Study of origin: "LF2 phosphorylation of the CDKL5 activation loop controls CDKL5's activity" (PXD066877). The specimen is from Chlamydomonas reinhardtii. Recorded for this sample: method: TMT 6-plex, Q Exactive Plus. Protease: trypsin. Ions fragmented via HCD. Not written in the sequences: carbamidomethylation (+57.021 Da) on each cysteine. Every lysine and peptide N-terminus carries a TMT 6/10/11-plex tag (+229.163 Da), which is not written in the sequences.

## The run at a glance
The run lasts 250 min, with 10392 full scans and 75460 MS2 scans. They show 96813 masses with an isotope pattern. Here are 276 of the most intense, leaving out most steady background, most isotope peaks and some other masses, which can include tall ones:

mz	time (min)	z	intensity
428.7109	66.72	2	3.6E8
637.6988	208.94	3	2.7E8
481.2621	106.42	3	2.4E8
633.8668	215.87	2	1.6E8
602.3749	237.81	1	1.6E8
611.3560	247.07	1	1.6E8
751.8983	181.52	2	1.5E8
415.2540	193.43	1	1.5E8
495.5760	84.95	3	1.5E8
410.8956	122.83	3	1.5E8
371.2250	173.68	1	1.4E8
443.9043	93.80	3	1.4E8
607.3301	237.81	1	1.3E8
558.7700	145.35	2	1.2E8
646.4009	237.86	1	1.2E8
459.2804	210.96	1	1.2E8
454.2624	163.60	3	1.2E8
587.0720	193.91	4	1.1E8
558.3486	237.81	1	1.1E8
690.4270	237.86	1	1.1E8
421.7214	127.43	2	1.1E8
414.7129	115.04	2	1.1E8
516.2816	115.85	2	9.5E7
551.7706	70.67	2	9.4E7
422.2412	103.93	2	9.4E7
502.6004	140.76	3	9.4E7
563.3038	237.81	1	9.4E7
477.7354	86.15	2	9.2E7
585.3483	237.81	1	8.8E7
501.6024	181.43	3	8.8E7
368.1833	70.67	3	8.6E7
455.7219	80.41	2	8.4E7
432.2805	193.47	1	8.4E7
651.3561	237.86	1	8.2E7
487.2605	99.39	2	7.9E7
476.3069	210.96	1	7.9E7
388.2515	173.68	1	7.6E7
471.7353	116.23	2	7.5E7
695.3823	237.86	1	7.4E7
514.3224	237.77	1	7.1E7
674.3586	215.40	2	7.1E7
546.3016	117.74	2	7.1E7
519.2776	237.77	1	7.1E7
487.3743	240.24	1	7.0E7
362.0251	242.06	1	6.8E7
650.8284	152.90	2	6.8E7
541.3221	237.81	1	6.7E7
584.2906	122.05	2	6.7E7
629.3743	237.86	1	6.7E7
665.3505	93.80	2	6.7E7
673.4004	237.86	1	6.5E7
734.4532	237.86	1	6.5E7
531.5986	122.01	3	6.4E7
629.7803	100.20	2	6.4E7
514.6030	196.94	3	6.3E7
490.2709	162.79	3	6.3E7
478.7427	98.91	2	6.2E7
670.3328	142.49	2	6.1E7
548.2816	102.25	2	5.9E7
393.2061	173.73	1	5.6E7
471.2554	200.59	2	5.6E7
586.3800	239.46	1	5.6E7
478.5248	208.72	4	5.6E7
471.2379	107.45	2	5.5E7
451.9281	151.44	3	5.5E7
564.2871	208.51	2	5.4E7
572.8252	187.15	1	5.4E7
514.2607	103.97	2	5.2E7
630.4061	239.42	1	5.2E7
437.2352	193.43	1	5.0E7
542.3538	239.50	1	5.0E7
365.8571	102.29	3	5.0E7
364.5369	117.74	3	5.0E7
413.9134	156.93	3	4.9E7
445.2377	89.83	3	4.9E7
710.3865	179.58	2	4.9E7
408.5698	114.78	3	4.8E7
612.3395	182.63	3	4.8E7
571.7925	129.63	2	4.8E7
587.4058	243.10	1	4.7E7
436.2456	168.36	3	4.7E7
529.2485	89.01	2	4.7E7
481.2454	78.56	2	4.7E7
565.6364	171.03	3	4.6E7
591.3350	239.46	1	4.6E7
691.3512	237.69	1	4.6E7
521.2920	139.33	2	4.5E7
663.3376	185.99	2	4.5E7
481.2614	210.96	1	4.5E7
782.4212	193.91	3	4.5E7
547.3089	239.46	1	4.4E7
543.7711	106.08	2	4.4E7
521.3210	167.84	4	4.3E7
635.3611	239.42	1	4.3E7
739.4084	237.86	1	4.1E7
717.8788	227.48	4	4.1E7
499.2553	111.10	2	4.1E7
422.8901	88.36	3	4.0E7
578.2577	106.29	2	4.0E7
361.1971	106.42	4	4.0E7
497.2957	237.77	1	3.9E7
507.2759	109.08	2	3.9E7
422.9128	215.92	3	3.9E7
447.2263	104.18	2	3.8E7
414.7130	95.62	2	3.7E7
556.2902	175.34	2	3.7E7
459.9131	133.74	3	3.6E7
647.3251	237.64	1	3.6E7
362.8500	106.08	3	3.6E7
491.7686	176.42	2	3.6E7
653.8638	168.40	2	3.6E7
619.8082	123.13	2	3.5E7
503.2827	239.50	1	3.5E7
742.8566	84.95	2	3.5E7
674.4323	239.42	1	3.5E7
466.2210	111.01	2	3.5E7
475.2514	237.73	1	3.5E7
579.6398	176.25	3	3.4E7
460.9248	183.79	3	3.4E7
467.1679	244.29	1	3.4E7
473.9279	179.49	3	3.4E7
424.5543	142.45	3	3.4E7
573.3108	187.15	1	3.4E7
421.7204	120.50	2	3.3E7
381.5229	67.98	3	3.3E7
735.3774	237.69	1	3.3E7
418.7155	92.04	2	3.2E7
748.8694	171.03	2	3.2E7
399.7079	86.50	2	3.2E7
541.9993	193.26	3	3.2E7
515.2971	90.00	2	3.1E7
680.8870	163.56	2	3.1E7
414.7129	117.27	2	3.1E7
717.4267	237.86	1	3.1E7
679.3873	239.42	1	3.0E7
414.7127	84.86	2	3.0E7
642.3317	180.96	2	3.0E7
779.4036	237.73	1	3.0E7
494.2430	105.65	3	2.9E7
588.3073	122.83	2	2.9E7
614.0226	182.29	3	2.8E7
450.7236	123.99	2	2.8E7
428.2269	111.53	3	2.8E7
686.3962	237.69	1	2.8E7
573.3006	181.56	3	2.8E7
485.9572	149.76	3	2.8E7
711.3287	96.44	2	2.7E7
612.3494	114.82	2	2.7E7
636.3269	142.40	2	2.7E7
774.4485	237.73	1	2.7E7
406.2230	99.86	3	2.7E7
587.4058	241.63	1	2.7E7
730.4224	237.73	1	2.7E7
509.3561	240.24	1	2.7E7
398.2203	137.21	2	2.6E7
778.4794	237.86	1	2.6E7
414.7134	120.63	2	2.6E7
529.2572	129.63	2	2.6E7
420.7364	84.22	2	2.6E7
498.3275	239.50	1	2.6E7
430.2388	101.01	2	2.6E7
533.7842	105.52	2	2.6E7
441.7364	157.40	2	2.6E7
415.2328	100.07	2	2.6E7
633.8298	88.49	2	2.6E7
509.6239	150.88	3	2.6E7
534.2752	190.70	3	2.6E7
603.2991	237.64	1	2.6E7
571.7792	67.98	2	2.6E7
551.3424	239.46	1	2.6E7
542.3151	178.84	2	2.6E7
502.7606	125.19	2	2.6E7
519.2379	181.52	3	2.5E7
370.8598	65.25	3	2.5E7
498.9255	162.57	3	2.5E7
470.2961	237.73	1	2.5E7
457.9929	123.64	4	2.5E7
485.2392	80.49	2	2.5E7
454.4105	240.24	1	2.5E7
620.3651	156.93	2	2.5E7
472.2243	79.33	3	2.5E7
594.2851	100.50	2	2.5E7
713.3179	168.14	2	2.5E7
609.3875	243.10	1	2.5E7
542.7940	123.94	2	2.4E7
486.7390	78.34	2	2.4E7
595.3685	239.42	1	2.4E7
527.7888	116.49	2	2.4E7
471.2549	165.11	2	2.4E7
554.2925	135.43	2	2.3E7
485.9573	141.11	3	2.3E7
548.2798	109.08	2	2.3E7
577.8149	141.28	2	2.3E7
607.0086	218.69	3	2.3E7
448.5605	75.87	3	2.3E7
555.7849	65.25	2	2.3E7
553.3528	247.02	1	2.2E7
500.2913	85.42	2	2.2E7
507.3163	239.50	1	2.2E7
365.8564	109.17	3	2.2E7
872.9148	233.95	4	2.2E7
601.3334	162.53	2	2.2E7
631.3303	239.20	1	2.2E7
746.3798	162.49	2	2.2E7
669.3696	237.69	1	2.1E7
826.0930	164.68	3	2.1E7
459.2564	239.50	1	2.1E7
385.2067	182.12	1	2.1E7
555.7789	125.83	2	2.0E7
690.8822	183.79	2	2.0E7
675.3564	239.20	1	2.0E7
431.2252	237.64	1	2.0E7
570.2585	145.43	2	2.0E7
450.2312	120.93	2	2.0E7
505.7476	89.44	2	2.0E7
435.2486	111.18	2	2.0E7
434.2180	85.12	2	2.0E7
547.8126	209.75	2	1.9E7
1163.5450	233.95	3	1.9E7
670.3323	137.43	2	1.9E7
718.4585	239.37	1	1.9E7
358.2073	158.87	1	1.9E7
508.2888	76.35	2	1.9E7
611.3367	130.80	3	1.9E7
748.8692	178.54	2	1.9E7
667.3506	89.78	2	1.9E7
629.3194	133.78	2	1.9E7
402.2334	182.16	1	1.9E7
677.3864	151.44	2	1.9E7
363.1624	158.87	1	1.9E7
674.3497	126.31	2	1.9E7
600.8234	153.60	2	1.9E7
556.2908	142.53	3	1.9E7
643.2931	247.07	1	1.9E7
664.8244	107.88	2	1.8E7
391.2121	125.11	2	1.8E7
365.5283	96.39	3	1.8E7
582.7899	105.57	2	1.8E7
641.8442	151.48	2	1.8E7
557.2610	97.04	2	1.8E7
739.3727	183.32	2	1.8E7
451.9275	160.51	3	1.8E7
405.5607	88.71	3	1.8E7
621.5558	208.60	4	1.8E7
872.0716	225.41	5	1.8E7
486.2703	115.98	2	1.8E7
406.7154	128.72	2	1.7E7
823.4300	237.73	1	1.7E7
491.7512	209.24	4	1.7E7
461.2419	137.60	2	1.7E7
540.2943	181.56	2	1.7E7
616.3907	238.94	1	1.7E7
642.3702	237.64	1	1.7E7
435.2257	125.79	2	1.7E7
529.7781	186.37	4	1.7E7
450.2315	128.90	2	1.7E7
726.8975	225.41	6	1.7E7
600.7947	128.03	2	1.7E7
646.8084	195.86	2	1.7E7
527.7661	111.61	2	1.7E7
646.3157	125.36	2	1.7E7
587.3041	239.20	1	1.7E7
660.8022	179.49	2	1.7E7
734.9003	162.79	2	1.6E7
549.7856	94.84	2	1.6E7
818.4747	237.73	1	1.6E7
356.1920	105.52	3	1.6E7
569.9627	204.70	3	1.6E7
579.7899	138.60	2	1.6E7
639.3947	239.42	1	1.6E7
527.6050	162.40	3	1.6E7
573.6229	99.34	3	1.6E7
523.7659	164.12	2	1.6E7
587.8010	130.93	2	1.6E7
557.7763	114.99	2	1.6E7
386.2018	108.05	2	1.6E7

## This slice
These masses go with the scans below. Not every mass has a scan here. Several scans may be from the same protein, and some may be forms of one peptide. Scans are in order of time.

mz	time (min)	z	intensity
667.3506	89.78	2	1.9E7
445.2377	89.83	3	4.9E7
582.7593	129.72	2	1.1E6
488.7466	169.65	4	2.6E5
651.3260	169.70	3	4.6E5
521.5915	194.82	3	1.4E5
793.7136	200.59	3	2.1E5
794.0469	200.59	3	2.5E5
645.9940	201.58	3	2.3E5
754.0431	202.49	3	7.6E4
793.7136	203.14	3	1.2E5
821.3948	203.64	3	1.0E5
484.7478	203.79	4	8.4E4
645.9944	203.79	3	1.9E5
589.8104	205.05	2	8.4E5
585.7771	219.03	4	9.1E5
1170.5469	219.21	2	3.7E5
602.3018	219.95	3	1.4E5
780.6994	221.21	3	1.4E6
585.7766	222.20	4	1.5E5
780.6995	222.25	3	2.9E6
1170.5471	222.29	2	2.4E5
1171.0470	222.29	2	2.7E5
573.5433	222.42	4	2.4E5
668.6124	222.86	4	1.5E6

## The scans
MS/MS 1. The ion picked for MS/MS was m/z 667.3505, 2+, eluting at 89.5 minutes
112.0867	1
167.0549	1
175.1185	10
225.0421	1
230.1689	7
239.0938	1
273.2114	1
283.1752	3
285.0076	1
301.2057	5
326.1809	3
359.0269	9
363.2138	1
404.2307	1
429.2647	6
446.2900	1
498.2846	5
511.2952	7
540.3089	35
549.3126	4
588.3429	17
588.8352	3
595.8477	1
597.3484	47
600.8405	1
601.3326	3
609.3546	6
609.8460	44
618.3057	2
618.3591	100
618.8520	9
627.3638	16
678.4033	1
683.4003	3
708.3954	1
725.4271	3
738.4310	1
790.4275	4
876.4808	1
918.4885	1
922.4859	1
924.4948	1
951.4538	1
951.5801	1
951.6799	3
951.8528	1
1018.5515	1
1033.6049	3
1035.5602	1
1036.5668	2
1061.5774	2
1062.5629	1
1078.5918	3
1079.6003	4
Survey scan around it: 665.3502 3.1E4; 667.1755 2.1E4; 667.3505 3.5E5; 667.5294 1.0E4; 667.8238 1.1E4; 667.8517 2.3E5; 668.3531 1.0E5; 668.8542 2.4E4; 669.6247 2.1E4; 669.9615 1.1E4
Peaks accounted for:
mz,ion
175.12,y(1) +R
511.30,y(5)
738.43,y(7) +AR
301.21,b(1) +A
429.26,b(2) +Q
326.18,y(3)-NH3
404.23,y(8)-H3PO4++
498.28,b(3)-H3PO4
725.43,b(5)-H3PO4
363.21,b(5)-H3PO4++
273.21,a(1)
618.36,prec-H3PO4++
112.09,immonium R-NH3
230.17,tag ion
Suggested sequence: AQS[Phospho]ARPAPAR (confidence 0.99)

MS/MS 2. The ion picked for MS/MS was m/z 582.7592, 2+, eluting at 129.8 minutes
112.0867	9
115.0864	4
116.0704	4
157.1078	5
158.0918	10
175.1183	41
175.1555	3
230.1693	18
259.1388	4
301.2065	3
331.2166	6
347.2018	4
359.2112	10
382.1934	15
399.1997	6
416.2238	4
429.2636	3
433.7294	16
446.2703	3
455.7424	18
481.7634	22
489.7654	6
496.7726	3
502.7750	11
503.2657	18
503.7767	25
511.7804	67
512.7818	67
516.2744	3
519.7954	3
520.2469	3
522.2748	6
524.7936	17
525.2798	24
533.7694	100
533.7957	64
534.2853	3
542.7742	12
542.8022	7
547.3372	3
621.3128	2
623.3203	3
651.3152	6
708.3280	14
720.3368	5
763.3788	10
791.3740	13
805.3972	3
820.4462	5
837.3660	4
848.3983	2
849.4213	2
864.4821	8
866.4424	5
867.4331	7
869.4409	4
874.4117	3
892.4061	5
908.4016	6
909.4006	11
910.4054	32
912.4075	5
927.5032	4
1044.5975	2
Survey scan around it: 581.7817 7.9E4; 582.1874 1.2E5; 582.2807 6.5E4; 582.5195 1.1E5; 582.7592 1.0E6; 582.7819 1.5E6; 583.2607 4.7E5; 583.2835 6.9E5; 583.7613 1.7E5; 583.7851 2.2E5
Peaks accounted for:
mz,ion
175.12,y(1) +R
347.20,y(3) +AT
359.21,b(1) +E
522.27,b(2) +Y
651.32,b(3) +E
157.11,y(1)-H2O
158.09,y(1)-NH3
259.14,y(2)-NH3
416.22,y(4)-H3PO4
708.33,y(6)-H3PO4
720.34,b(4)-H3PO4
791.37,b(5)-H3PO4
331.22,a(1)
623.32,a(3)
533.77,prec-H3PO4++
112.09,immonium R-NH3
230.17,tag ion
Suggested sequence: EYES[Phospho]ATR (confidence 0.45)

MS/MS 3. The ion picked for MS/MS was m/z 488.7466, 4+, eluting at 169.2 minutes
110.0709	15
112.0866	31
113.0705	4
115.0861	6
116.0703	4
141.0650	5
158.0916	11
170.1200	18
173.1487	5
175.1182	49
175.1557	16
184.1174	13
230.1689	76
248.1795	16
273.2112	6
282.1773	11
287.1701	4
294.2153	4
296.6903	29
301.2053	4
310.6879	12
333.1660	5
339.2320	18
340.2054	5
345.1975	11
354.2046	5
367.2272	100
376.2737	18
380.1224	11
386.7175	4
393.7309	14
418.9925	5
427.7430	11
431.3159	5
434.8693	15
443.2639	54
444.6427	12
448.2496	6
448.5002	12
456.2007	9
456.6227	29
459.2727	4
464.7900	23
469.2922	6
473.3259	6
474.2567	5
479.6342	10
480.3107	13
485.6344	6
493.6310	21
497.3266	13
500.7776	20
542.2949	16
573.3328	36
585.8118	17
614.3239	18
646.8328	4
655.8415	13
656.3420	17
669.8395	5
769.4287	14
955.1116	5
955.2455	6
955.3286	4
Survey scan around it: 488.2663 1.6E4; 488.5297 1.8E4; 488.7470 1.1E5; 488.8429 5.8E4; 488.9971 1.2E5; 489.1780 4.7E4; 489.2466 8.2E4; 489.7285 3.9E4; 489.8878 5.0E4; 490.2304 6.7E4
Peaks accounted for:
mz,ion
175.12,y(1) +R
573.33,y(5)
287.17,y(5)++
393.73,y(7)++ +GR
443.26,y(8)++ +V
500.78,y(9)++ +D
367.23,b(1) +H
184.12,b(1)++
480.31,b(2) +L
158.09,y(1)-NH3
769.43,y(7)-NH3
282.18,b(3)-H3PO4++
310.69,b(4)-H3PO4++
354.20,b(5)-H3PO4++
339.23,a(1)
110.07,immonium H
112.09,immonium R-NH3
230.17,tag ion
Suggested sequence: HLT[Phospho]GSM[Oxidation]DVGRPSTLR (confidence 0.95)

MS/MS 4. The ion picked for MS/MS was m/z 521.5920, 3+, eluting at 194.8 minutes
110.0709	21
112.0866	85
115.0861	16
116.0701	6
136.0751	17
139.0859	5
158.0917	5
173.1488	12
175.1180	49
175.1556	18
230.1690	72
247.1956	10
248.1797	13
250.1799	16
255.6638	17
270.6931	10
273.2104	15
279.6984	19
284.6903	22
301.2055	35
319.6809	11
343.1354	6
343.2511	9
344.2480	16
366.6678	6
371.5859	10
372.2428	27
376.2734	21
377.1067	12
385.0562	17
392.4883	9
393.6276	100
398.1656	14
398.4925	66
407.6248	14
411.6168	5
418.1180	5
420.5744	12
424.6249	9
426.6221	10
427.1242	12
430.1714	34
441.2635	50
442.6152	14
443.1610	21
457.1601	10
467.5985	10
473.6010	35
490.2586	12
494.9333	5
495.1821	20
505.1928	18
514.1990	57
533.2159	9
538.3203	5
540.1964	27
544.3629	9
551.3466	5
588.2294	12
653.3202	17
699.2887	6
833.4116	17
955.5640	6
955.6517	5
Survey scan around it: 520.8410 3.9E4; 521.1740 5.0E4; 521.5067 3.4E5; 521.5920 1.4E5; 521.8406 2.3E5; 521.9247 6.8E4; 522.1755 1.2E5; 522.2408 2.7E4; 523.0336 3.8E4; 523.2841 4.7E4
Peaks accounted for:
mz,ion
175.12,y(1) +R
490.26,y(4) +ISD
653.32,y(5) +Y
343.25,b(1) +L
250.18,b(2)++ +R
158.09,y(1)-NH3
833.41,y(7)-CH4SO
284.69,b(3)-H3PO4++
112.09,immonium R-NH3
136.08,immonium Y
230.17,tag ion
Suggested sequence: LRS[Phospho]PM[Oxidation]YISDR (confidence 0.80)

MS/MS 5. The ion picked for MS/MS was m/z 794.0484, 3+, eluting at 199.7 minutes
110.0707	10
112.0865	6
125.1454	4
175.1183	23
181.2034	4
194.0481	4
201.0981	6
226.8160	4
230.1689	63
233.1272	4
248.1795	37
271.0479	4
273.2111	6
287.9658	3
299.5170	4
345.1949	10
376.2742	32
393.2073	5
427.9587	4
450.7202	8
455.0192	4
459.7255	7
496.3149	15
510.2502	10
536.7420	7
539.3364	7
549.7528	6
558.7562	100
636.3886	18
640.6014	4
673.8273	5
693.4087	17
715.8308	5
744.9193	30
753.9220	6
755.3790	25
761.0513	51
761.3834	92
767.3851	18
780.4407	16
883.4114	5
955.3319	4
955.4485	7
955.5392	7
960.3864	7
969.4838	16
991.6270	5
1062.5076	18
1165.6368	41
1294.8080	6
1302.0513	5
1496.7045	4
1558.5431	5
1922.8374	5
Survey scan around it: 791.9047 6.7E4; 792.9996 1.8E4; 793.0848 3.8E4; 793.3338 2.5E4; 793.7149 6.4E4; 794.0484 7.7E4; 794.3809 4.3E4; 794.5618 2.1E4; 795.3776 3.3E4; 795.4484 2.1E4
Peaks accounted for:
mz,ion
376.27,y(1) +K
539.34,y(2) +Y
636.39,y(3) +P
693.41,y(4) +G
780.44,y(5) +S
1165.64,y(10)
345.19,b(1) +D
459.73,b(7)++
393.21,b(6)-H2O++
450.72,b(7)-H2O++
558.76,b(9)-H3PO4++
715.83,b(13)-H3PO4++
761.05,prec-H3PO4+++
112.09,immonium R-NH3
230.17,tag ion
761.38,prec-H3PO4+++ isotope
Suggested sequence: DTGGSRDT[Phospho]N[Deamidated]GSLGASGPYK isolated at M+1 (confidence 0.90)

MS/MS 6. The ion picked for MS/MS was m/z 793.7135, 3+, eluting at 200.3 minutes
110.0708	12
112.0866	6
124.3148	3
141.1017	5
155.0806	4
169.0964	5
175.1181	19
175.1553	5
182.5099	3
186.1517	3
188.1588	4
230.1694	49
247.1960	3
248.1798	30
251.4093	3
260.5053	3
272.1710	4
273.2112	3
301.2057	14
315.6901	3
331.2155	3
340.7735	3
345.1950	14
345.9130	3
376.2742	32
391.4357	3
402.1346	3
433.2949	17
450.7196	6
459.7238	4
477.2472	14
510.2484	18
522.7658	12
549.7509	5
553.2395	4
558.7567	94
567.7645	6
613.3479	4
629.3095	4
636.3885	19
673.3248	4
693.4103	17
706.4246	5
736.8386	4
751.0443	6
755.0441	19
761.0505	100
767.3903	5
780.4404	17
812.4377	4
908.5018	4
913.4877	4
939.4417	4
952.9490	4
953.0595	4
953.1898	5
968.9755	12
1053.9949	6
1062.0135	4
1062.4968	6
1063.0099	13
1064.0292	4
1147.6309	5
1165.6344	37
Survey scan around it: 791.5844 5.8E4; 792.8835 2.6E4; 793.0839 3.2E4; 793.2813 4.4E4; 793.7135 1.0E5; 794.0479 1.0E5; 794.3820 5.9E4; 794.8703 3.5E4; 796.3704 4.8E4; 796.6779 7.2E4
Peaks accounted for:
mz,ion
376.27,y(1) +K
636.39,y(3) +PY
693.41,y(4) +G
780.44,y(5) +S
908.50,y(7) +GA
1165.63,y(10) +GSL
345.20,b(1) +D
459.72,b(7)++
1147.63,y(10)-H2O
968.98,y(18)-H3PO4++
629.31,b(5)-H2O
450.72,b(7)-H2O++
558.76,b(9)-H3PO4++
761.05,prec-H3PO4+++
155.08,internal GP
112.09,immonium R-NH3
230.17,tag ion
Suggested sequence: DTGGSRDT[Phospho]N[Deamidated]GSLGASGPYK (confidence 0.80)

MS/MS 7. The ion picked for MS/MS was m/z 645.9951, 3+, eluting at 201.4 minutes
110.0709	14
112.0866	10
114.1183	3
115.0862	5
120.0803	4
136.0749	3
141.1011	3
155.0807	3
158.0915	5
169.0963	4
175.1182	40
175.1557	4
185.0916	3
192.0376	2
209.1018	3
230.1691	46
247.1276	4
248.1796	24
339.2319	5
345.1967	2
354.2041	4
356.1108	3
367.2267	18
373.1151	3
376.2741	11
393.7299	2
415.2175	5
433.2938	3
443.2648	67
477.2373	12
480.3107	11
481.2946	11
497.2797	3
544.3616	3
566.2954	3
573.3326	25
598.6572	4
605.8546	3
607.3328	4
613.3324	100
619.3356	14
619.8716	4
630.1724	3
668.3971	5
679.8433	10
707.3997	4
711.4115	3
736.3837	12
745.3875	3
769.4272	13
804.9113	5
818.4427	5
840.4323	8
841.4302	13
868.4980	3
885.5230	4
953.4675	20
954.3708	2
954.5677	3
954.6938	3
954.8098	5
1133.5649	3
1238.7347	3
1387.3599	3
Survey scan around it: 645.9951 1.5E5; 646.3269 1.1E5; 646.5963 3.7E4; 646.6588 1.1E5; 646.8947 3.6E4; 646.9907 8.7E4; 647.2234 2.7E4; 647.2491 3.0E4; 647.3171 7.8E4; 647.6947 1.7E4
Against scan 3, the neutral mass is about 15.99 Da lighter. The peaks in common include scan 3's b(1), b(2), y(1), y(5), y(7)++ and y(8)++.
Peaks accounted for:
mz,ion
175.12,y(1) +R
573.33,y(5)
393.73,y(7)++ +GR
885.52,y(8) +V
443.26,y(8)++
566.30,y(10)++ +MD
367.23,b(1) +H
480.31,b(2) +L
158.09,y(1)-NH3
769.43,y(7)-NH3
868.50,y(8)-NH3
679.84,y(13)-H3PO4++
736.38,y(14)-H3PO4++
707.40,b(5)-H3PO4
354.20,b(5)-H3PO4++
953.47,b(7)-H3PO4
477.24,b(7)-H3PO4++
339.23,a(1)
613.33,prec-H3PO4+++
185.09,internal PS
110.07,immonium H
112.09,immonium R-NH3
230.17,tag ion
Suggested sequence: HLTGS[Phospho]MDVGRPSTLR (confidence 0.60); HLT[Phospho]GSMDVGRPSTLR (confidence 0.40)

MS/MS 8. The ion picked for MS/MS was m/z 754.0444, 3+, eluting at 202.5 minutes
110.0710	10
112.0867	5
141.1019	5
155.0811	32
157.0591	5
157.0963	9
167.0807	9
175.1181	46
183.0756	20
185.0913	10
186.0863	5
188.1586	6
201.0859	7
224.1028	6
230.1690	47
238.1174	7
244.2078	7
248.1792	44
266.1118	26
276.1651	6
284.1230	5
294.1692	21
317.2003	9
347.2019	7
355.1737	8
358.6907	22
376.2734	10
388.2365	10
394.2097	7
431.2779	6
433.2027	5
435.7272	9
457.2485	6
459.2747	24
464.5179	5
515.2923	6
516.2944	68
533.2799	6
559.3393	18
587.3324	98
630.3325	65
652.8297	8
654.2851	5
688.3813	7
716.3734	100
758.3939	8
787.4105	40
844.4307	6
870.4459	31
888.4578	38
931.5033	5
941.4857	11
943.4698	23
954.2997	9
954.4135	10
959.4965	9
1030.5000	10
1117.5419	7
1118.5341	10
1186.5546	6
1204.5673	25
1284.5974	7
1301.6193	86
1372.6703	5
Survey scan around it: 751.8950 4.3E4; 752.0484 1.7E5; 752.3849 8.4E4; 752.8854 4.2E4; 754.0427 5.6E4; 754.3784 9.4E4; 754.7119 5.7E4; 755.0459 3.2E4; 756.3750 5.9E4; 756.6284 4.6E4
Peaks accounted for:
mz,ion
175.12,y(1) +R
276.17,y(2) +T
347.20,y(3) +A
533.28,y(4) +W
630.33,y(5) +P
758.39,y(6) +Q
943.47,y(8) +GQ
1030.50,y(9) +S
1117.54,y(10) +S
1204.57,y(11) +S
1301.62,y(12) +P
317.20,b(1) +S
388.24,b(2) +A
459.27,b(3) +A
516.29,b(4) +G
587.33,b(5) +A
716.37,b(6) +E
787.41,b(7) +A
888.46,b(8) +T
959.50,b(9) +A
1186.55,y(11)-H2O
1284.60,y(12)-NH3
870.45,b(8)-H2O
941.49,b(9)-H2O
431.28,a(3)
559.34,a(5)
688.38,a(6)
931.50,a(9)
157.10,internal PS-CO
167.08,internal PS-H2O
183.08,internal AE-H2O
185.09,internal PS
186.09,internal GQ
201.09,internal AE
355.17,internal PWA
112.09,immonium R-NH3
230.17,tag ion
Suggested sequence: SAAGAEATAPSSSGQQPWATR (confidence 0.99)

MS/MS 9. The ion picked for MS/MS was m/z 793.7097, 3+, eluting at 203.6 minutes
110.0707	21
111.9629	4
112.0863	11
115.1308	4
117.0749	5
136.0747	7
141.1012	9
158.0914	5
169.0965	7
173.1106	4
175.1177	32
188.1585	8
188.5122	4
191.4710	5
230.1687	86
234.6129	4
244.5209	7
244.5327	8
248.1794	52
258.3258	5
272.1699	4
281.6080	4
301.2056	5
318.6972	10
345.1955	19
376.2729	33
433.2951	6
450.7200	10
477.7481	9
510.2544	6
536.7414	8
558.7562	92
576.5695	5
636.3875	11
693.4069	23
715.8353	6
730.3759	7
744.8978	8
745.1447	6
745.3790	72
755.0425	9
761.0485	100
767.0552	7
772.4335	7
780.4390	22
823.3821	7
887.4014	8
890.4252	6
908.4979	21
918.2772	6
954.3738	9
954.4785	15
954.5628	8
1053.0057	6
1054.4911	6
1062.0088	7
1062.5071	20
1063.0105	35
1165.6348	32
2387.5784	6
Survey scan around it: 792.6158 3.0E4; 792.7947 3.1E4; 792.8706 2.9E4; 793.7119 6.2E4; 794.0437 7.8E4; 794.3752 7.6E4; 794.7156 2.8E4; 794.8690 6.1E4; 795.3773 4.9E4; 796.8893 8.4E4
Peaks accounted for:
mz,ion
376.27,y(1) +K
636.39,y(3) +PY
318.70,y(3)++
693.41,y(4) +G
780.44,y(5) +S
908.50,y(7) +GA
1165.63,y(10) +GSL
345.20,b(1) +D
890.43,y(16)-NH3++
450.72,b(7)-H3PO4++
558.76,b(9)-H3PO4++
715.84,b(13)-H3PO4++
823.38,b(16)-H3PO4++
761.05,prec-H3PO4+++
112.09,immonium R-NH3
136.07,immonium Y
230.17,tag ion
Suggested sequence: DT[Phospho]GGSRDTN[Deamidated]GSLGASGPYK (confidence 0.85)

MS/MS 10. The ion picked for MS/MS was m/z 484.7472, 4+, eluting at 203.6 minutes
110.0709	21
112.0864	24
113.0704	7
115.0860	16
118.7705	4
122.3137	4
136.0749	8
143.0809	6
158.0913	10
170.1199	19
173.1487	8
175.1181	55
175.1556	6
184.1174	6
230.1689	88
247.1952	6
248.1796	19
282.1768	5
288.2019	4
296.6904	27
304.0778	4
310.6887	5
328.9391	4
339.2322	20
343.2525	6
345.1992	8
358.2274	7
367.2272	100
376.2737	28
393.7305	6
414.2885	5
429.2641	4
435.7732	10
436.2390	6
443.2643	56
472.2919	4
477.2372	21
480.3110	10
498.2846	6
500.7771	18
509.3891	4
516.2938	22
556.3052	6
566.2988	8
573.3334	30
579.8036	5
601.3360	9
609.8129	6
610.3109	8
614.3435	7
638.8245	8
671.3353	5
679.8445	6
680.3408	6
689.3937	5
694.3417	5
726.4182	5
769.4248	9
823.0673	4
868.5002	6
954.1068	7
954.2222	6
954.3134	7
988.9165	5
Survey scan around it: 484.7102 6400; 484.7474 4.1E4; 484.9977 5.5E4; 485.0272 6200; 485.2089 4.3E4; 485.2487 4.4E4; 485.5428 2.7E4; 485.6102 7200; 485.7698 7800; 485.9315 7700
Against scan 3, the neutral mass is about 16.00 Da lighter. Shared peaks include scan 3's b(1), b(1)++, b(2), y(1), y(5), y(7)++, y(8)++ and y(9)++.
Peaks accounted for:
mz,ion
175.12,y(1) +R
288.20,y(2) +L
573.33,y(5) +PST
393.73,y(7)++ +GR
443.26,y(8)++ +V
500.78,y(9)++ +D
566.30,y(10)++ +M
609.81,y(11)++ +S
367.23,b(1) +H
184.12,b(1)++
480.31,b(2) +L
158.09,y(1)-NH3
556.31,y(5)-NH3
769.42,y(7)-NH3
868.50,y(8)-NH3
679.84,y(13)-H3PO4++
282.18,b(3)-H3PO4++
310.69,b(4)-H3PO4++
477.24,b(7)-H3PO4++
339.23,a(1)
110.07,immonium H
112.09,immonium R-NH3
230.17,tag ion
610.31,y(11)++ isotope
680.34,y(13)-H3PO4++ isotope
Suggested sequence: HLT[Phospho]GSMDVGRPSTLR (confidence 0.98)

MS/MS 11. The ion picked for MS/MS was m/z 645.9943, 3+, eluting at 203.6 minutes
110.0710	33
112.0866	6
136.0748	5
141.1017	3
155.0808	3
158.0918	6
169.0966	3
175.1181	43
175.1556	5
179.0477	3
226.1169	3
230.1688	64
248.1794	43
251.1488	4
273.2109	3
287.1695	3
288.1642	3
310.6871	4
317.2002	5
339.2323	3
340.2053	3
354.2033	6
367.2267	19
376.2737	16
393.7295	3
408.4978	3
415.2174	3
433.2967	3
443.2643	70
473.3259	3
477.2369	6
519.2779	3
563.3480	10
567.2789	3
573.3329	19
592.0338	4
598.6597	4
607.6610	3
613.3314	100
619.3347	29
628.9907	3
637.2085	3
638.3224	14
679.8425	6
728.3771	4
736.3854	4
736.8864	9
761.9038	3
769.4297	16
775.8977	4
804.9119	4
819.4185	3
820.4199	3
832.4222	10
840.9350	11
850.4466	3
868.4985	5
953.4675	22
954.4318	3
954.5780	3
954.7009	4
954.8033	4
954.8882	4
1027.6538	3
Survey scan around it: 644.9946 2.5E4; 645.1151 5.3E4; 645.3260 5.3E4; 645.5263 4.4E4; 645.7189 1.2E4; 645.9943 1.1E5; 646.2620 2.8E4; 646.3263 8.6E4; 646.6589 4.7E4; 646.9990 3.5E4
The same neutral mass as scan 10, in a different charge state and at about the same time. The peaks in common include scan 10's b(1), y(1), y(5), y(7)++ and y(8)++.
Peaks accounted for:
mz,ion
175.12,y(1) +R
573.33,y(5)
287.17,y(5)++
393.73,y(7)++ +GR
443.26,y(8)++ +V
638.32,y(12)++
367.23,b(1) +H
158.09,y(1)-NH3
769.43,y(7)-NH3
868.50,y(8)-NH3
679.84,y(13)-H3PO4++
736.39,y(14)-H3PO4++
563.35,b(3)-H3PO4
310.69,b(4)-H3PO4++
354.20,b(5)-H3PO4++
953.47,b(7)-H3PO4
477.24,b(7)-H3PO4++
775.90,b(13)-H3PO4++
339.23,a(1)
613.33,prec-H3PO4+++
110.07,immonium H
112.09,immonium R-NH3
230.17,tag ion
Suggested sequence: HLT[Phospho]GSMDVGRPSTLR (confidence 0.98)

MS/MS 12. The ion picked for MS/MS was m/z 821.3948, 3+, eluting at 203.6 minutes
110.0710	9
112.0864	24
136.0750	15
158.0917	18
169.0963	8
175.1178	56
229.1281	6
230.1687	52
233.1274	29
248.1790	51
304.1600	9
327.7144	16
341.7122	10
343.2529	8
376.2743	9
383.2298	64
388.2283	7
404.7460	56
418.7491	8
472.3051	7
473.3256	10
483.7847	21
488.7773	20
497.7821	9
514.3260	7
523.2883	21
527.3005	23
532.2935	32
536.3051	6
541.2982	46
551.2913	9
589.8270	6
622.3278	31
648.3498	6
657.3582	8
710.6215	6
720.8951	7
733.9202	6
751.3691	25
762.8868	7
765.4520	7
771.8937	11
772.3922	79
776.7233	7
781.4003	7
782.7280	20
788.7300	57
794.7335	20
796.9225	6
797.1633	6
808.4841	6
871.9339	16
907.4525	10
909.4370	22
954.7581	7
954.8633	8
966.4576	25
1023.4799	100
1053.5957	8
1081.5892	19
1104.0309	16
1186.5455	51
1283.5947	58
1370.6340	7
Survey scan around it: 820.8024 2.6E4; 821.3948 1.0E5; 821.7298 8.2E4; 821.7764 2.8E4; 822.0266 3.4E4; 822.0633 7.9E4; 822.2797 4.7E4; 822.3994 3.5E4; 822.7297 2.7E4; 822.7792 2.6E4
Peaks accounted for:
mz,ion
175.12,y(1) +R
388.23,y(4) +AAA
551.29,y(5) +Y
622.33,y(6) +A
751.37,y(7) +E
909.44,y(9) +SA
966.46,y(10) +G
1023.48,y(11) +G
1186.55,y(12) +Y
1283.59,y(13) +P
1370.63,y(14) +S
514.33,b(2) +QR
341.71,b(4)++ +PA
158.09,y(1)-NH3
229.13,y(2)-NH3
765.45,b(5)-H3PO4
383.23,b(5)-H3PO4++
418.75,b(6)-H3PO4++
497.78,b(8)-H3PO4++
1081.59,b(9)-H3PO4
541.30,b(9)-H3PO4++
589.83,b(10)-H3PO4++
771.89,b(14)-H3PO4++
871.93,b(16)-H3PO4++
907.45,b(17)-H3PO4++
788.73,prec-H3PO4+++
169.10,internal PA
112.09,immonium R-NH3
136.08,immonium Y
230.17,tag ion
Suggested sequence: QRPAT[Phospho]AGTSPYGGSAEAYAAAR (confidence 0.98)

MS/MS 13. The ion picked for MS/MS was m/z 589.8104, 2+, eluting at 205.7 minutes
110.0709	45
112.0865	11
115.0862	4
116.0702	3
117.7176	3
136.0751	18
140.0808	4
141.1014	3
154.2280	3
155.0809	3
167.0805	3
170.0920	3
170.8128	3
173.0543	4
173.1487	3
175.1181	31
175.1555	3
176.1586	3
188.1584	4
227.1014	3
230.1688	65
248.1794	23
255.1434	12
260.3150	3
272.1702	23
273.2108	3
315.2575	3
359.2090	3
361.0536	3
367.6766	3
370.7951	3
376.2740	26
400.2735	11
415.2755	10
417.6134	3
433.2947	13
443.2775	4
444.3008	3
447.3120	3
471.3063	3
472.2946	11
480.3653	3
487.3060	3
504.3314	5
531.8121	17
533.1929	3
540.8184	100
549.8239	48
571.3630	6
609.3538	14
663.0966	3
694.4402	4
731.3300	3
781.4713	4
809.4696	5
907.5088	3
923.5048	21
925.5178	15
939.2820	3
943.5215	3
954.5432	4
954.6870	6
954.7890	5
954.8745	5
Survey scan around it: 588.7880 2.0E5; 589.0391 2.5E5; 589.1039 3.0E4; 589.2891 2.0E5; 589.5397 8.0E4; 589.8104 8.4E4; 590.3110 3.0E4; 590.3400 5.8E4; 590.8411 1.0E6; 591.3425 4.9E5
Peaks accounted for: no assignments
Suggested sequence: no confident match

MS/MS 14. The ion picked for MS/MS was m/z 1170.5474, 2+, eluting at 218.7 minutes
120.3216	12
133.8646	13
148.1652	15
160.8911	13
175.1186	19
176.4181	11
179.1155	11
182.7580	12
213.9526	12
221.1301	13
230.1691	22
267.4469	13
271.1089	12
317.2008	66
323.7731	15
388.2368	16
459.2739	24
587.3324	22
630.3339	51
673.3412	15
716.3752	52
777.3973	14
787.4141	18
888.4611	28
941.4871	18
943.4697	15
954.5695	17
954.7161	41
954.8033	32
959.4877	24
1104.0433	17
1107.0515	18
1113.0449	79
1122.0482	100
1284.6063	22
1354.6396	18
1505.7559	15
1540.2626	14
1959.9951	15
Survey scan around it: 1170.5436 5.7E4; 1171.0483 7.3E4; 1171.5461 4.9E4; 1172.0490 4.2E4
Peaks accounted for:
mz,ion
175.12,y(1) +R
630.33,y(5)
943.47,y(8) +GQQ
317.20,b(1) +S
388.24,b(2) +A
459.27,b(3) +A
587.33,b(5) +GA
716.38,b(6) +E
787.41,b(7) +A
888.46,b(8) +T
959.49,b(9) +A
1354.64,y(13)-H3PO4
941.49,b(9)-H2O
230.17,tag ion
Suggested sequence: SAAGAEATAPSSS[Phospho]GQQPWATR (confidence 0.45); SAAGAEATAPS[Phospho]SSGQQPWATR (confidence 0.35); SAAGAEATAPSS[Phospho]SGQQPWATR (confidence 0.20)

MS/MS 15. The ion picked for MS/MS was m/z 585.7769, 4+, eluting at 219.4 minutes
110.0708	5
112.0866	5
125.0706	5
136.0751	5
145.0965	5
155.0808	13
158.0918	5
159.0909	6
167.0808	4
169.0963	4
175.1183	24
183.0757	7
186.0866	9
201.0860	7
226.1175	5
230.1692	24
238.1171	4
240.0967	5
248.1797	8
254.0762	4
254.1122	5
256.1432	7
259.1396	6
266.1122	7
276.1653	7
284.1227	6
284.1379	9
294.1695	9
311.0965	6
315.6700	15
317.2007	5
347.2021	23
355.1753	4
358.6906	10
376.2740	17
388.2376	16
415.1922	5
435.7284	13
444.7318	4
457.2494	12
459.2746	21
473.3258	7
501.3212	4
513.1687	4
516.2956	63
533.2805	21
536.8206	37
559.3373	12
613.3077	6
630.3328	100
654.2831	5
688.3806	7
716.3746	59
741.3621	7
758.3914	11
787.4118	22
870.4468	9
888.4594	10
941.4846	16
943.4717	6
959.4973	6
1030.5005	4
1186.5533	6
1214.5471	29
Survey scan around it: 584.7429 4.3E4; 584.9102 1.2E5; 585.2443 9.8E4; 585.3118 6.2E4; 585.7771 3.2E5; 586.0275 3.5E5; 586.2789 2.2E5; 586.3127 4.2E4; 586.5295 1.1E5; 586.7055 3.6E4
Peaks accounted for:
mz,ion
175.12,y(1) +R
276.17,y(2) +T
347.20,y(3) +A
533.28,y(4) +W
630.33,y(5) +P
315.67,y(5)++
758.39,y(6) +Q
943.47,y(8) +GQ
1030.50,y(9) +S
317.20,b(1) +S
388.24,b(2) +A
459.27,b(3) +A
516.30,b(4) +G
716.37,b(6) +AE
787.41,b(7) +A
888.46,b(8) +T
959.50,b(9) +A
158.09,y(1)-NH3
259.14,y(2)-NH3
613.31,y(5)-NH3
741.36,y(6)-NH3
1186.55,y(11)-H3PO4
870.45,b(8)-H2O
941.48,b(9)-H2O
688.38,a(6)
169.10,internal AP
183.08,internal AE-H2O
186.09,internal GQ
201.09,internal AE
226.12,internal QP
256.14,internal PW-CO
284.14,internal PW
355.18,internal PWA
112.09,immonium R-NH3
159.09,immonium W
230.17,tag ion
Suggested sequence: SAAGAEATAPS[Phospho]SSGQQPWATR (confidence 0.40); SAAGAEATAPSS[Phospho]SGQQPWATR (confidence 0.35); SAAGAEATAPSSS[Phospho]GQQPWATR (confidence 0.20)

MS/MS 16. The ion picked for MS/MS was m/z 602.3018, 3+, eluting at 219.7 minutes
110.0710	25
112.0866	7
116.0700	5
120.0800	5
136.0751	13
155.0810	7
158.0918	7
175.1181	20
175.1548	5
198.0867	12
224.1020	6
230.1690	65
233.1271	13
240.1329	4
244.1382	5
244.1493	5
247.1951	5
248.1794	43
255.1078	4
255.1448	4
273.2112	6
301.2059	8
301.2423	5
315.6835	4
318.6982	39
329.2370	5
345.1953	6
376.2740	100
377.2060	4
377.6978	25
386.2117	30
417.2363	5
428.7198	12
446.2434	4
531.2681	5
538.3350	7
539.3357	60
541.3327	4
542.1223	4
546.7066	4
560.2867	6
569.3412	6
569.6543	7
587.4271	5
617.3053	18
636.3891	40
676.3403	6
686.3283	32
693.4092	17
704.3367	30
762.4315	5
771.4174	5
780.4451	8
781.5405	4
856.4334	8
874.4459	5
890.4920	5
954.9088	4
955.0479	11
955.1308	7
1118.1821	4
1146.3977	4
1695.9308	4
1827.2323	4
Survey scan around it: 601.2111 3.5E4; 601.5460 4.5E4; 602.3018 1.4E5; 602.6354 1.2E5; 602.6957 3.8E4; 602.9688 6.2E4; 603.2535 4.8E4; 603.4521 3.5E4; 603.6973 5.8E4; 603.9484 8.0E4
Against scan 9, the neutral mass is about 574.22 Da lighter. Recurring here: that scan's b(1), y(1), y(3), y(3)++ and y(4).
Peaks accounted for:
mz,ion
376.27,y(1) +K
539.34,y(2) +Y
636.39,y(3) +P
318.70,y(3)++
693.41,y(4) +G
345.20,b(1) +D
446.24,b(2) +T
560.29,b(3) +N
617.31,b(4) +G
704.34,b(5) +S
874.45,b(7) +LG
762.43,y(5)-H3PO4
417.24,y(6)-H3PO4++
890.49,y(7)-H3PO4
686.33,b(5)-H2O
856.43,b(7)-H2O
676.34,a(5)
155.08,internal GP
136.08,immonium Y
230.17,tag ion
Suggested sequence: DTNGSLGAS[Phospho]GPYK (confidence 0.90); DTNGS[Phospho]LGASGPYK (confidence 0.05)

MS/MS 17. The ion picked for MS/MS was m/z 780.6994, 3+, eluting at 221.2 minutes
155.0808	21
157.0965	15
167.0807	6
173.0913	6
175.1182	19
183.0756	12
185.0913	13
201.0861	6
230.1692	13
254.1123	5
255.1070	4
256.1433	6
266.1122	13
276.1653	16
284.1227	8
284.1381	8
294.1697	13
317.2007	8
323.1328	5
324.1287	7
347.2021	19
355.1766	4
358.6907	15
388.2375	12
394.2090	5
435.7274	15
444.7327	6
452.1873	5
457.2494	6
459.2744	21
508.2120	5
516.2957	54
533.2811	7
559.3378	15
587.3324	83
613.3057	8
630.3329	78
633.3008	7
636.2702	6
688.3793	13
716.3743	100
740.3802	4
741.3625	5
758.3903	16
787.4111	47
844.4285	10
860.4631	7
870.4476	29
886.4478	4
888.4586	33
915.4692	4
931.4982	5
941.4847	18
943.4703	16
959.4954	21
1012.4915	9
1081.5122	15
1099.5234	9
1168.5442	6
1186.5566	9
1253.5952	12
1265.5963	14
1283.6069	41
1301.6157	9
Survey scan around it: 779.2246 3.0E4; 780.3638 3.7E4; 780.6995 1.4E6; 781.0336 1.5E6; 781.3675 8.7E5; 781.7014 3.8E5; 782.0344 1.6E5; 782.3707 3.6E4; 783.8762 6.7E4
Compared with scan 8, the neutral mass is about 79.96 Da heavier. Shared peaks include scan 8's b(9), y(1), y(2), y(3), y(4), y(5), y(6) and y(8).
Peaks accounted for:
mz,ion
175.12,y(1) +R
276.17,y(2) +T
347.20,y(3) +A
533.28,y(4) +W
630.33,y(5) +P
758.39,y(6) +Q
886.45,y(7) +Q
943.47,y(8) +G
317.20,b(1) +S
388.24,b(2) +A
459.27,b(3) +A
516.30,b(4) +G
587.33,b(5) +A
716.37,b(6) +E
787.41,b(7) +A
888.46,b(8) +T
959.50,b(9) +A
613.31,y(5)-NH3
740.38,y(6)-H2O
741.36,y(6)-NH3
1012.49,y(9)-H3PO4
1099.52,y(10)-H3PO4
1186.56,y(11)-H3PO4
1283.61,y(12)-H3PO4
870.45,b(8)-H2O
941.48,b(9)-H2O
559.34,a(5)
688.38,a(6)
860.46,a(8)
931.50,a(9)
155.08,internal AT-H2O
157.10,internal PS-CO
167.08,internal PS-H2O
173.09,internal AT
183.08,internal AE-H2O
185.09,internal PS
201.09,internal AE
256.14,internal PW-CO
284.14,internal PW
355.18,internal PWA
230.17,tag ion
Suggested sequence: SAAGAEATAPSSS[Phospho]GQQPWATR (confidence 0.80); SAAGAEATAPSS[Phospho]SGQQPWATR (confidence 0.15)

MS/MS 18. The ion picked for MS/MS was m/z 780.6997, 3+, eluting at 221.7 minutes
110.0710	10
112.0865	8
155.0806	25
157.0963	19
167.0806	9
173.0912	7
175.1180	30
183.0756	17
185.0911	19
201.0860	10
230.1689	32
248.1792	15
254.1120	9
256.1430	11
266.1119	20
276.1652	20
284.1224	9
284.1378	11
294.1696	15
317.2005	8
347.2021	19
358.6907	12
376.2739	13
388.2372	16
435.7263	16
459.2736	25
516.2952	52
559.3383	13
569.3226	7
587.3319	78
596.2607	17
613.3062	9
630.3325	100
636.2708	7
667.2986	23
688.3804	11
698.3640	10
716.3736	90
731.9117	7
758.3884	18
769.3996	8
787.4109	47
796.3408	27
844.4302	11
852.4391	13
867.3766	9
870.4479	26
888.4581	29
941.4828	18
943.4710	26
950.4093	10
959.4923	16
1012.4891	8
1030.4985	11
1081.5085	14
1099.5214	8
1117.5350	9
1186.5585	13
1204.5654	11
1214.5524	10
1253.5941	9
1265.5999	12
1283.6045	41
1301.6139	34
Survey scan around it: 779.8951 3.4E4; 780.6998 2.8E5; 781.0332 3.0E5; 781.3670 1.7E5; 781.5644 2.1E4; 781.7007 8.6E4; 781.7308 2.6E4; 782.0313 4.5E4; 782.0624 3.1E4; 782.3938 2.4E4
Against scan 8, this peptide measures about 79.97 Da heavier. Shared peaks include scan 8's y(1), y(2), y(3), y(5), y(6), y(8), y(9) and y(10).
Peaks accounted for:
mz,ion
175.12,y(1) +R
276.17,y(2) +T
347.20,y(3) +A
630.33,y(5) +PW
758.39,y(6) +Q
943.47,y(8) +GQ
1030.50,y(9) +S
1117.54,y(10) +S
317.20,b(1) +S
388.24,b(2) +A
459.27,b(3) +A
516.30,b(4) +G
587.33,b(5) +A
716.37,b(6) +E
787.41,b(7) +A
888.46,b(8) +T
959.49,b(9) +A
613.31,y(5)-NH3
1012.49,y(9)-H2O
1099.52,y(10)-H2O
1186.56,y(11)-H3PO4
1283.60,y(12)-H3PO4
569.32,b(5)-H2O
698.36,b(6)-H2O
769.40,b(7)-H2O
870.45,b(8)-H2O
941.48,b(9)-H2O
559.34,a(5)
688.38,a(6)
155.08,internal AT-H2O
173.09,internal AT
183.08,internal AE-H2O
201.09,internal AE
256.14,internal PW-CO
284.14,internal PW
112.09,immonium R-NH3
230.17,tag ion
Suggested sequence: SAAGAEATAPS[Phospho]SSGQQPWATR (confidence 0.70); SAAGAEATAPSS[Phospho]SGQQPWATR (confidence 0.15); SAAGAEAT[Phospho]APSSSGQQPWATR (confidence 0.10); SAAGAEATAPSSS[Phospho]GQQPWATR (confidence 0.05)

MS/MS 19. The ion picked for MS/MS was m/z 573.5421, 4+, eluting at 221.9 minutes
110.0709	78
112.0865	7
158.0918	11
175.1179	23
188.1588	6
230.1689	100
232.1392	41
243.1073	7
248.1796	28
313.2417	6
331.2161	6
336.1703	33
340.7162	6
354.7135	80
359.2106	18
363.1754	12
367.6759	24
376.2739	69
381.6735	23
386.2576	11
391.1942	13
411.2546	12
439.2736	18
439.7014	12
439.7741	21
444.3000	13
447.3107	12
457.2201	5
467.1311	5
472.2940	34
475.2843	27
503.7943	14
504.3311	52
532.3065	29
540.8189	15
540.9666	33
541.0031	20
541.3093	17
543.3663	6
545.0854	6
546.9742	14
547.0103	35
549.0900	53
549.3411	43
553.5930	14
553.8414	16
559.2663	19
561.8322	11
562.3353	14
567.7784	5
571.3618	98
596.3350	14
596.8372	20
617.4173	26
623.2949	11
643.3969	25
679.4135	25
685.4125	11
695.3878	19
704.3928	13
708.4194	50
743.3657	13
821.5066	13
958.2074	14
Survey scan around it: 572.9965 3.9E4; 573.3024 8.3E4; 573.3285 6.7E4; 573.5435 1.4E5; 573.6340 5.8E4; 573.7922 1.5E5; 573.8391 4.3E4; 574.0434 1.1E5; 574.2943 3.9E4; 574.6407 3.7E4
Peaks accounted for: no assignments
Suggested sequence: unidentified

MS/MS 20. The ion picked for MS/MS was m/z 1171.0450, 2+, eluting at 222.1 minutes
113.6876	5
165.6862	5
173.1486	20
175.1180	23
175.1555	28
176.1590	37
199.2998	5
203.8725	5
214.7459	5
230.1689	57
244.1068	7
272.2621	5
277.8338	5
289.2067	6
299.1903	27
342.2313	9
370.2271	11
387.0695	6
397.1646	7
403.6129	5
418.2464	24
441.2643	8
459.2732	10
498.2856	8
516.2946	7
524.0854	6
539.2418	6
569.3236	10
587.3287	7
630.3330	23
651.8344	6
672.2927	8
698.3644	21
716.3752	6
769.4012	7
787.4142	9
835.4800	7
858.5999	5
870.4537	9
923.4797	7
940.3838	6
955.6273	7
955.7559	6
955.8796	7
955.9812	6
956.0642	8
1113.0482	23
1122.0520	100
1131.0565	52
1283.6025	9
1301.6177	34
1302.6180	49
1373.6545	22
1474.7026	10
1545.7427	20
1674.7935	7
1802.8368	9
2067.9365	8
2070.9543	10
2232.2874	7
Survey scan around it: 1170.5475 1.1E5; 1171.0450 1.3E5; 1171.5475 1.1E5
Peaks accounted for:
mz,ion
175.12,y(1) +R
630.33,y(5)
1301.62,y(12)
397.16,b(1) +S[Phospho]
539.24,b(3) +AA
1283.60,y(12)-H2O
370.23,b(2)-H3PO4
441.26,b(3)-H3PO4
498.29,b(4)-H3PO4
569.32,b(5)-H3PO4
698.36,b(6)-H3PO4
769.40,b(7)-H3PO4
870.45,b(8)-H3PO4
230.17,tag ion
1302.62,y(12) isotope
Suggested sequence: S[Phospho]AAGAEATAPSSSGQQPWATR isolated at M+1 (confidence 0.95)

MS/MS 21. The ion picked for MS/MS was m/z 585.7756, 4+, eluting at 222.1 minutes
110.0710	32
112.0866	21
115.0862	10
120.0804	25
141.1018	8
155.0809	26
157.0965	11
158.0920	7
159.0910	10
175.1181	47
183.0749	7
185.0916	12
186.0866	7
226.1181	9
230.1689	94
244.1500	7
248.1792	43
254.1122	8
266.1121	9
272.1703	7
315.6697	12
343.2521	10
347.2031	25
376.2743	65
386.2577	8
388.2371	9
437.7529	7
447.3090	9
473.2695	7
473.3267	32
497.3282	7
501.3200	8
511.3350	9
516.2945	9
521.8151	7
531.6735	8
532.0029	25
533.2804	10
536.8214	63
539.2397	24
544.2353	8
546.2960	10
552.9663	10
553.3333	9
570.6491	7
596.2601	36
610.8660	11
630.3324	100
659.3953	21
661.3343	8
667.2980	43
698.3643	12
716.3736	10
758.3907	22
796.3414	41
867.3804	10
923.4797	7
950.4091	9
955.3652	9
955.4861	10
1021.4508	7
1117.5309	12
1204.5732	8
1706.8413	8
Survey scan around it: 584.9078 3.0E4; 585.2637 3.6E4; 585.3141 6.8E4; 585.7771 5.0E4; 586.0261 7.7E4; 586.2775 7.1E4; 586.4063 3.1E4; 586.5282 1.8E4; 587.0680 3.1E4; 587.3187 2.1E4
Compared with scan 8, this peptide measures about 79.96 Da heavier. Shared peaks include scan 8's y(1), y(3), y(4), y(5), y(6), y(10) and y(11). Shifted by that mass: that scan's b(3) to 539.24, b(4) to 596.26, b(5) to 667.30, b(6) to 796.34, b(7) to 867.38.
Peaks accounted for:
mz,ion
175.12,y(1) +R
347.20,y(3) +AT
533.28,y(4) +W
630.33,y(5) +P
315.67,y(5)++
758.39,y(6) +Q
1117.53,y(10)
1204.57,y(11) +S
539.24,b(3) +S[Phospho]AA
596.26,b(4) +G
667.30,b(5) +A
796.34,b(6) +E
867.38,b(7) +A
158.09,y(1)-NH3
698.36,b(6)-H3PO4
950.41,b(8)-H2O
1021.45,b(9)-H2O
544.24,internal PSSSGQ
112.09,immonium R-NH3
159.09,immonium W
230.17,tag ion
Suggested sequence: S[Phospho]AAGAEATAPSSSGQQPWATR (confidence 0.98)

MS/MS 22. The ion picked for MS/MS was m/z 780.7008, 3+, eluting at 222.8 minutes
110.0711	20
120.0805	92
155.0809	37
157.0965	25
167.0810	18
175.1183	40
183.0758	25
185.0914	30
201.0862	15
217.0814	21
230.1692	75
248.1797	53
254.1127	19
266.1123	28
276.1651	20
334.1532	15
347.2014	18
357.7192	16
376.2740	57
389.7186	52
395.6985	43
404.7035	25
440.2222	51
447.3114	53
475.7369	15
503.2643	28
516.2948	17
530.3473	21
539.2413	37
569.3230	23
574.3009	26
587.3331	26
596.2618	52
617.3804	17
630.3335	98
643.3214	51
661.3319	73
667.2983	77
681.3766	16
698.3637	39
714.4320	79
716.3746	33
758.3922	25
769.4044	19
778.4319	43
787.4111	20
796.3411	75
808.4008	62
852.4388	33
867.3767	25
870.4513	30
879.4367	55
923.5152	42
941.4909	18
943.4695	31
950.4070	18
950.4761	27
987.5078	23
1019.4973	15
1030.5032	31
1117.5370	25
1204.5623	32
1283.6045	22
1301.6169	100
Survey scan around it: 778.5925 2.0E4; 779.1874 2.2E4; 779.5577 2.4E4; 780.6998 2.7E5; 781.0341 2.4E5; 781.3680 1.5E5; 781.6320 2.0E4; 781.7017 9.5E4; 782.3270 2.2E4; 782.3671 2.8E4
Same neutral mass as scan 21, in a different charge state. Recurring here: scan 21's b(6), b(7), y(1), y(3), y(5), y(6), y(10) and y(11).
Peaks accounted for:
mz,ion
175.12,y(1) +R
276.17,y(2) +T
347.20,y(3) +A
630.33,y(5) +PW
758.39,y(6) +Q
943.47,y(8) +GQ
1030.50,y(9) +S
1117.54,y(10) +S
1204.56,y(11) +S
1301.62,y(12) +P
539.24,b(3) +S[Phospho]AA
596.26,b(4) +G
667.30,b(5) +A
796.34,b(6) +E
867.38,b(7) +A
1283.60,y(12)-H2O
569.32,b(5)-H3PO4
698.36,b(6)-H3PO4
769.40,b(7)-H3PO4
870.45,b(8)-H3PO4
950.41,b(8)-H2O
941.49,b(9)-H3PO4
230.17,tag ion
Suggested sequence: S[Phospho]AAGAEATAPSSSGQQPWATR (confidence 0.99)

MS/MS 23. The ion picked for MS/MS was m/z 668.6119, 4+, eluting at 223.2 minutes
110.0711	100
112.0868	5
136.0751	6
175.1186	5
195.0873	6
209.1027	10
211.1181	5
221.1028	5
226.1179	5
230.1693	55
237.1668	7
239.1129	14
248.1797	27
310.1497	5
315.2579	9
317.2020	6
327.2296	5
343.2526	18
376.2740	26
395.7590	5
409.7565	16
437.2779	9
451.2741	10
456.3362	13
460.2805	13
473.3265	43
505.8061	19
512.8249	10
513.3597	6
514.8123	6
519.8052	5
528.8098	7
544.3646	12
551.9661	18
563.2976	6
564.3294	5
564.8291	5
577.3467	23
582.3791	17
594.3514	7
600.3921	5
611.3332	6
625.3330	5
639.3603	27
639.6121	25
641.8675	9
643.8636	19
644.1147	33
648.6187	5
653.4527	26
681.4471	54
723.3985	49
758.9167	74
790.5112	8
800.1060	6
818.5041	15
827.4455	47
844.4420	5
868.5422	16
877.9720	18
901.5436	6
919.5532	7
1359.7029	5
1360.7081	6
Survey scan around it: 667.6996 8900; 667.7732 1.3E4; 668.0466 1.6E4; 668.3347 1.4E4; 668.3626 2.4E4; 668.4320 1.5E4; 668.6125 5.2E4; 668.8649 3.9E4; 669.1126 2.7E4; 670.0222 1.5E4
Peaks accounted for:
mz,ion
376.27,y(1) +K
473.33,y(2) +P
237.17,y(2)++
544.36,y(3) +A
868.54,y(7)
512.82,y(8)++ +R
577.35,y(9)++ +E
641.87,y(10)++ +E
723.40,y(11)++ +Y
758.92,y(12)++ +A
827.45,y(13)++ +H
551.97,y(13)+++
877.97,y(14)++ +T
343.25,b(1) +L
456.34,b(2) +I
513.36,b(3) +G
582.38,b(4)-H3PO4
681.45,b(5)-H3PO4
818.50,b(6)-H3PO4
409.76,b(6)-H3PO4++
919.55,b(7)-H3PO4
460.28,b(7)-H3PO4++
528.81,b(8)-H3PO4++
564.33,b(9)-H3PO4++
315.26,a(1)
643.86,prec-H3PO4++++
209.10,internal HA
211.12,internal HT-CO
221.10,internal HT-H2O
226.12,internal PGA
239.11,internal HT
310.15,internal THA
110.07,immonium H
112.09,immonium R-NH3
136.08,immonium Y
230.17,tag ion
564.83,b(9)-H3PO4++ isotope
644.11,prec-H3PO4++++ isotope
Suggested sequence: LIGS[Phospho]VHTHAYEERPGAVAPK isolated at M+1 (confidence 0.99)

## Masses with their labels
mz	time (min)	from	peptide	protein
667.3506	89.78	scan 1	AQS[Phospho]ARPAPAR	Uncharacterized protein (A8IZF3)
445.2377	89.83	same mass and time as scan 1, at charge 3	AQS[Phospho]ARPAPAR	Uncharacterized protein (A8IZF3)
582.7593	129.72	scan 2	EYES[Phospho]ATR (only a guess)	Uncharacterized protein (A8IZF3), if the peptide is right
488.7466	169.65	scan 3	HLT[Phospho]GSM[Oxidation]DVGRPSTLR	Uncharacterized protein (A8IZF3)
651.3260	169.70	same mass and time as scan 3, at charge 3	HLT[Phospho]GSM[Oxidation]DVGRPSTLR	Uncharacterized protein (A8IZF3)
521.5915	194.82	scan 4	LRS[Phospho]PM[Oxidation]YISDR (uncertain)	Calpain catalytic domain-containing protein (A0A2K3DB06), if the peptide is right
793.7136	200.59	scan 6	DTGGSRDT[Phospho]N[Deamidated]GSLGASGPYK (uncertain)	Uncharacterized protein (A8IZF3), if the peptide is right
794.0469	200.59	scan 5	DTGGSRDT[Phospho]N[Deamidated]GSLGASGPYK isolated at M+1	Uncharacterized protein (A8IZF3)
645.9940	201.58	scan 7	HLTGS[Phospho]MDVGRPSTLR (site uncertain)	Uncharacterized protein (A8IZF3)
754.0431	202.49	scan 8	SAAGAEATAPSSSGQQPWATR	Uncharacterized protein (A8IZF3)
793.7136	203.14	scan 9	DT[Phospho]GGSRDTN[Deamidated]GSLGASGPYK	Uncharacterized protein (A8IZF3)
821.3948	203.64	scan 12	QRPAT[Phospho]AGTSPYGGSAEAYAAAR	Uncharacterized protein (A8IZF3)
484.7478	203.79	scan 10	HLT[Phospho]GSMDVGRPSTLR	Uncharacterized protein (A8IZF3)
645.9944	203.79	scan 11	HLT[Phospho]GSMDVGRPSTLR	Uncharacterized protein (A8IZF3)
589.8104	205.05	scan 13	unlabelled	-
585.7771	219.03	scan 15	SAAGAEATAPS[Phospho]SSGQQPWATR (site uncertain)	Uncharacterized protein (A8IZF3)
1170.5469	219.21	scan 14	SAAGAEATAPSSS[Phospho]GQQPWATR (site uncertain)	Uncharacterized protein (A8IZF3)
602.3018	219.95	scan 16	DTNGSLGAS[Phospho]GPYK (site uncertain)	Uncharacterized protein (A8IZF3)
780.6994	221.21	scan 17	SAAGAEATAPSSS[Phospho]GQQPWATR (site uncertain)	Uncharacterized protein (A8IZF3)
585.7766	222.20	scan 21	S[Phospho]AAGAEATAPSSSGQQPWATR	Uncharacterized protein (A8IZF3)
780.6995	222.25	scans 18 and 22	S[Phospho]AAGAEATAPSSSGQQPWATR	Uncharacterized protein (A8IZF3)
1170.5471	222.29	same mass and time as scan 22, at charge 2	S[Phospho]AAGAEATAPSSSGQQPWATR	Uncharacterized protein (A8IZF3)
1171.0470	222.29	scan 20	S[Phospho]AAGAEATAPSSSGQQPWATR isolated at M+1	Uncharacterized protein (A8IZF3)
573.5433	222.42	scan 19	unlabelled	-
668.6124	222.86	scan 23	LIGS[Phospho]VHTHAYEERPGAVAPK isolated at M+1	Uncharacterized protein (A8IZF3)

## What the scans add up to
- Scans 1, 3, 5, 7, 8, 9, 10, 11, 12, 14, 15, 16, 17, 18, 20, 21, 22 and 23: 7 peptides of Uncharacterized protein (CHLRE_08g375050v5, A8IZF3). These scans cover residues 20-29, 38-78, 81-99, 207-228 and 256-270 of its 287 residues. Scans 2 and 6 may belong here too.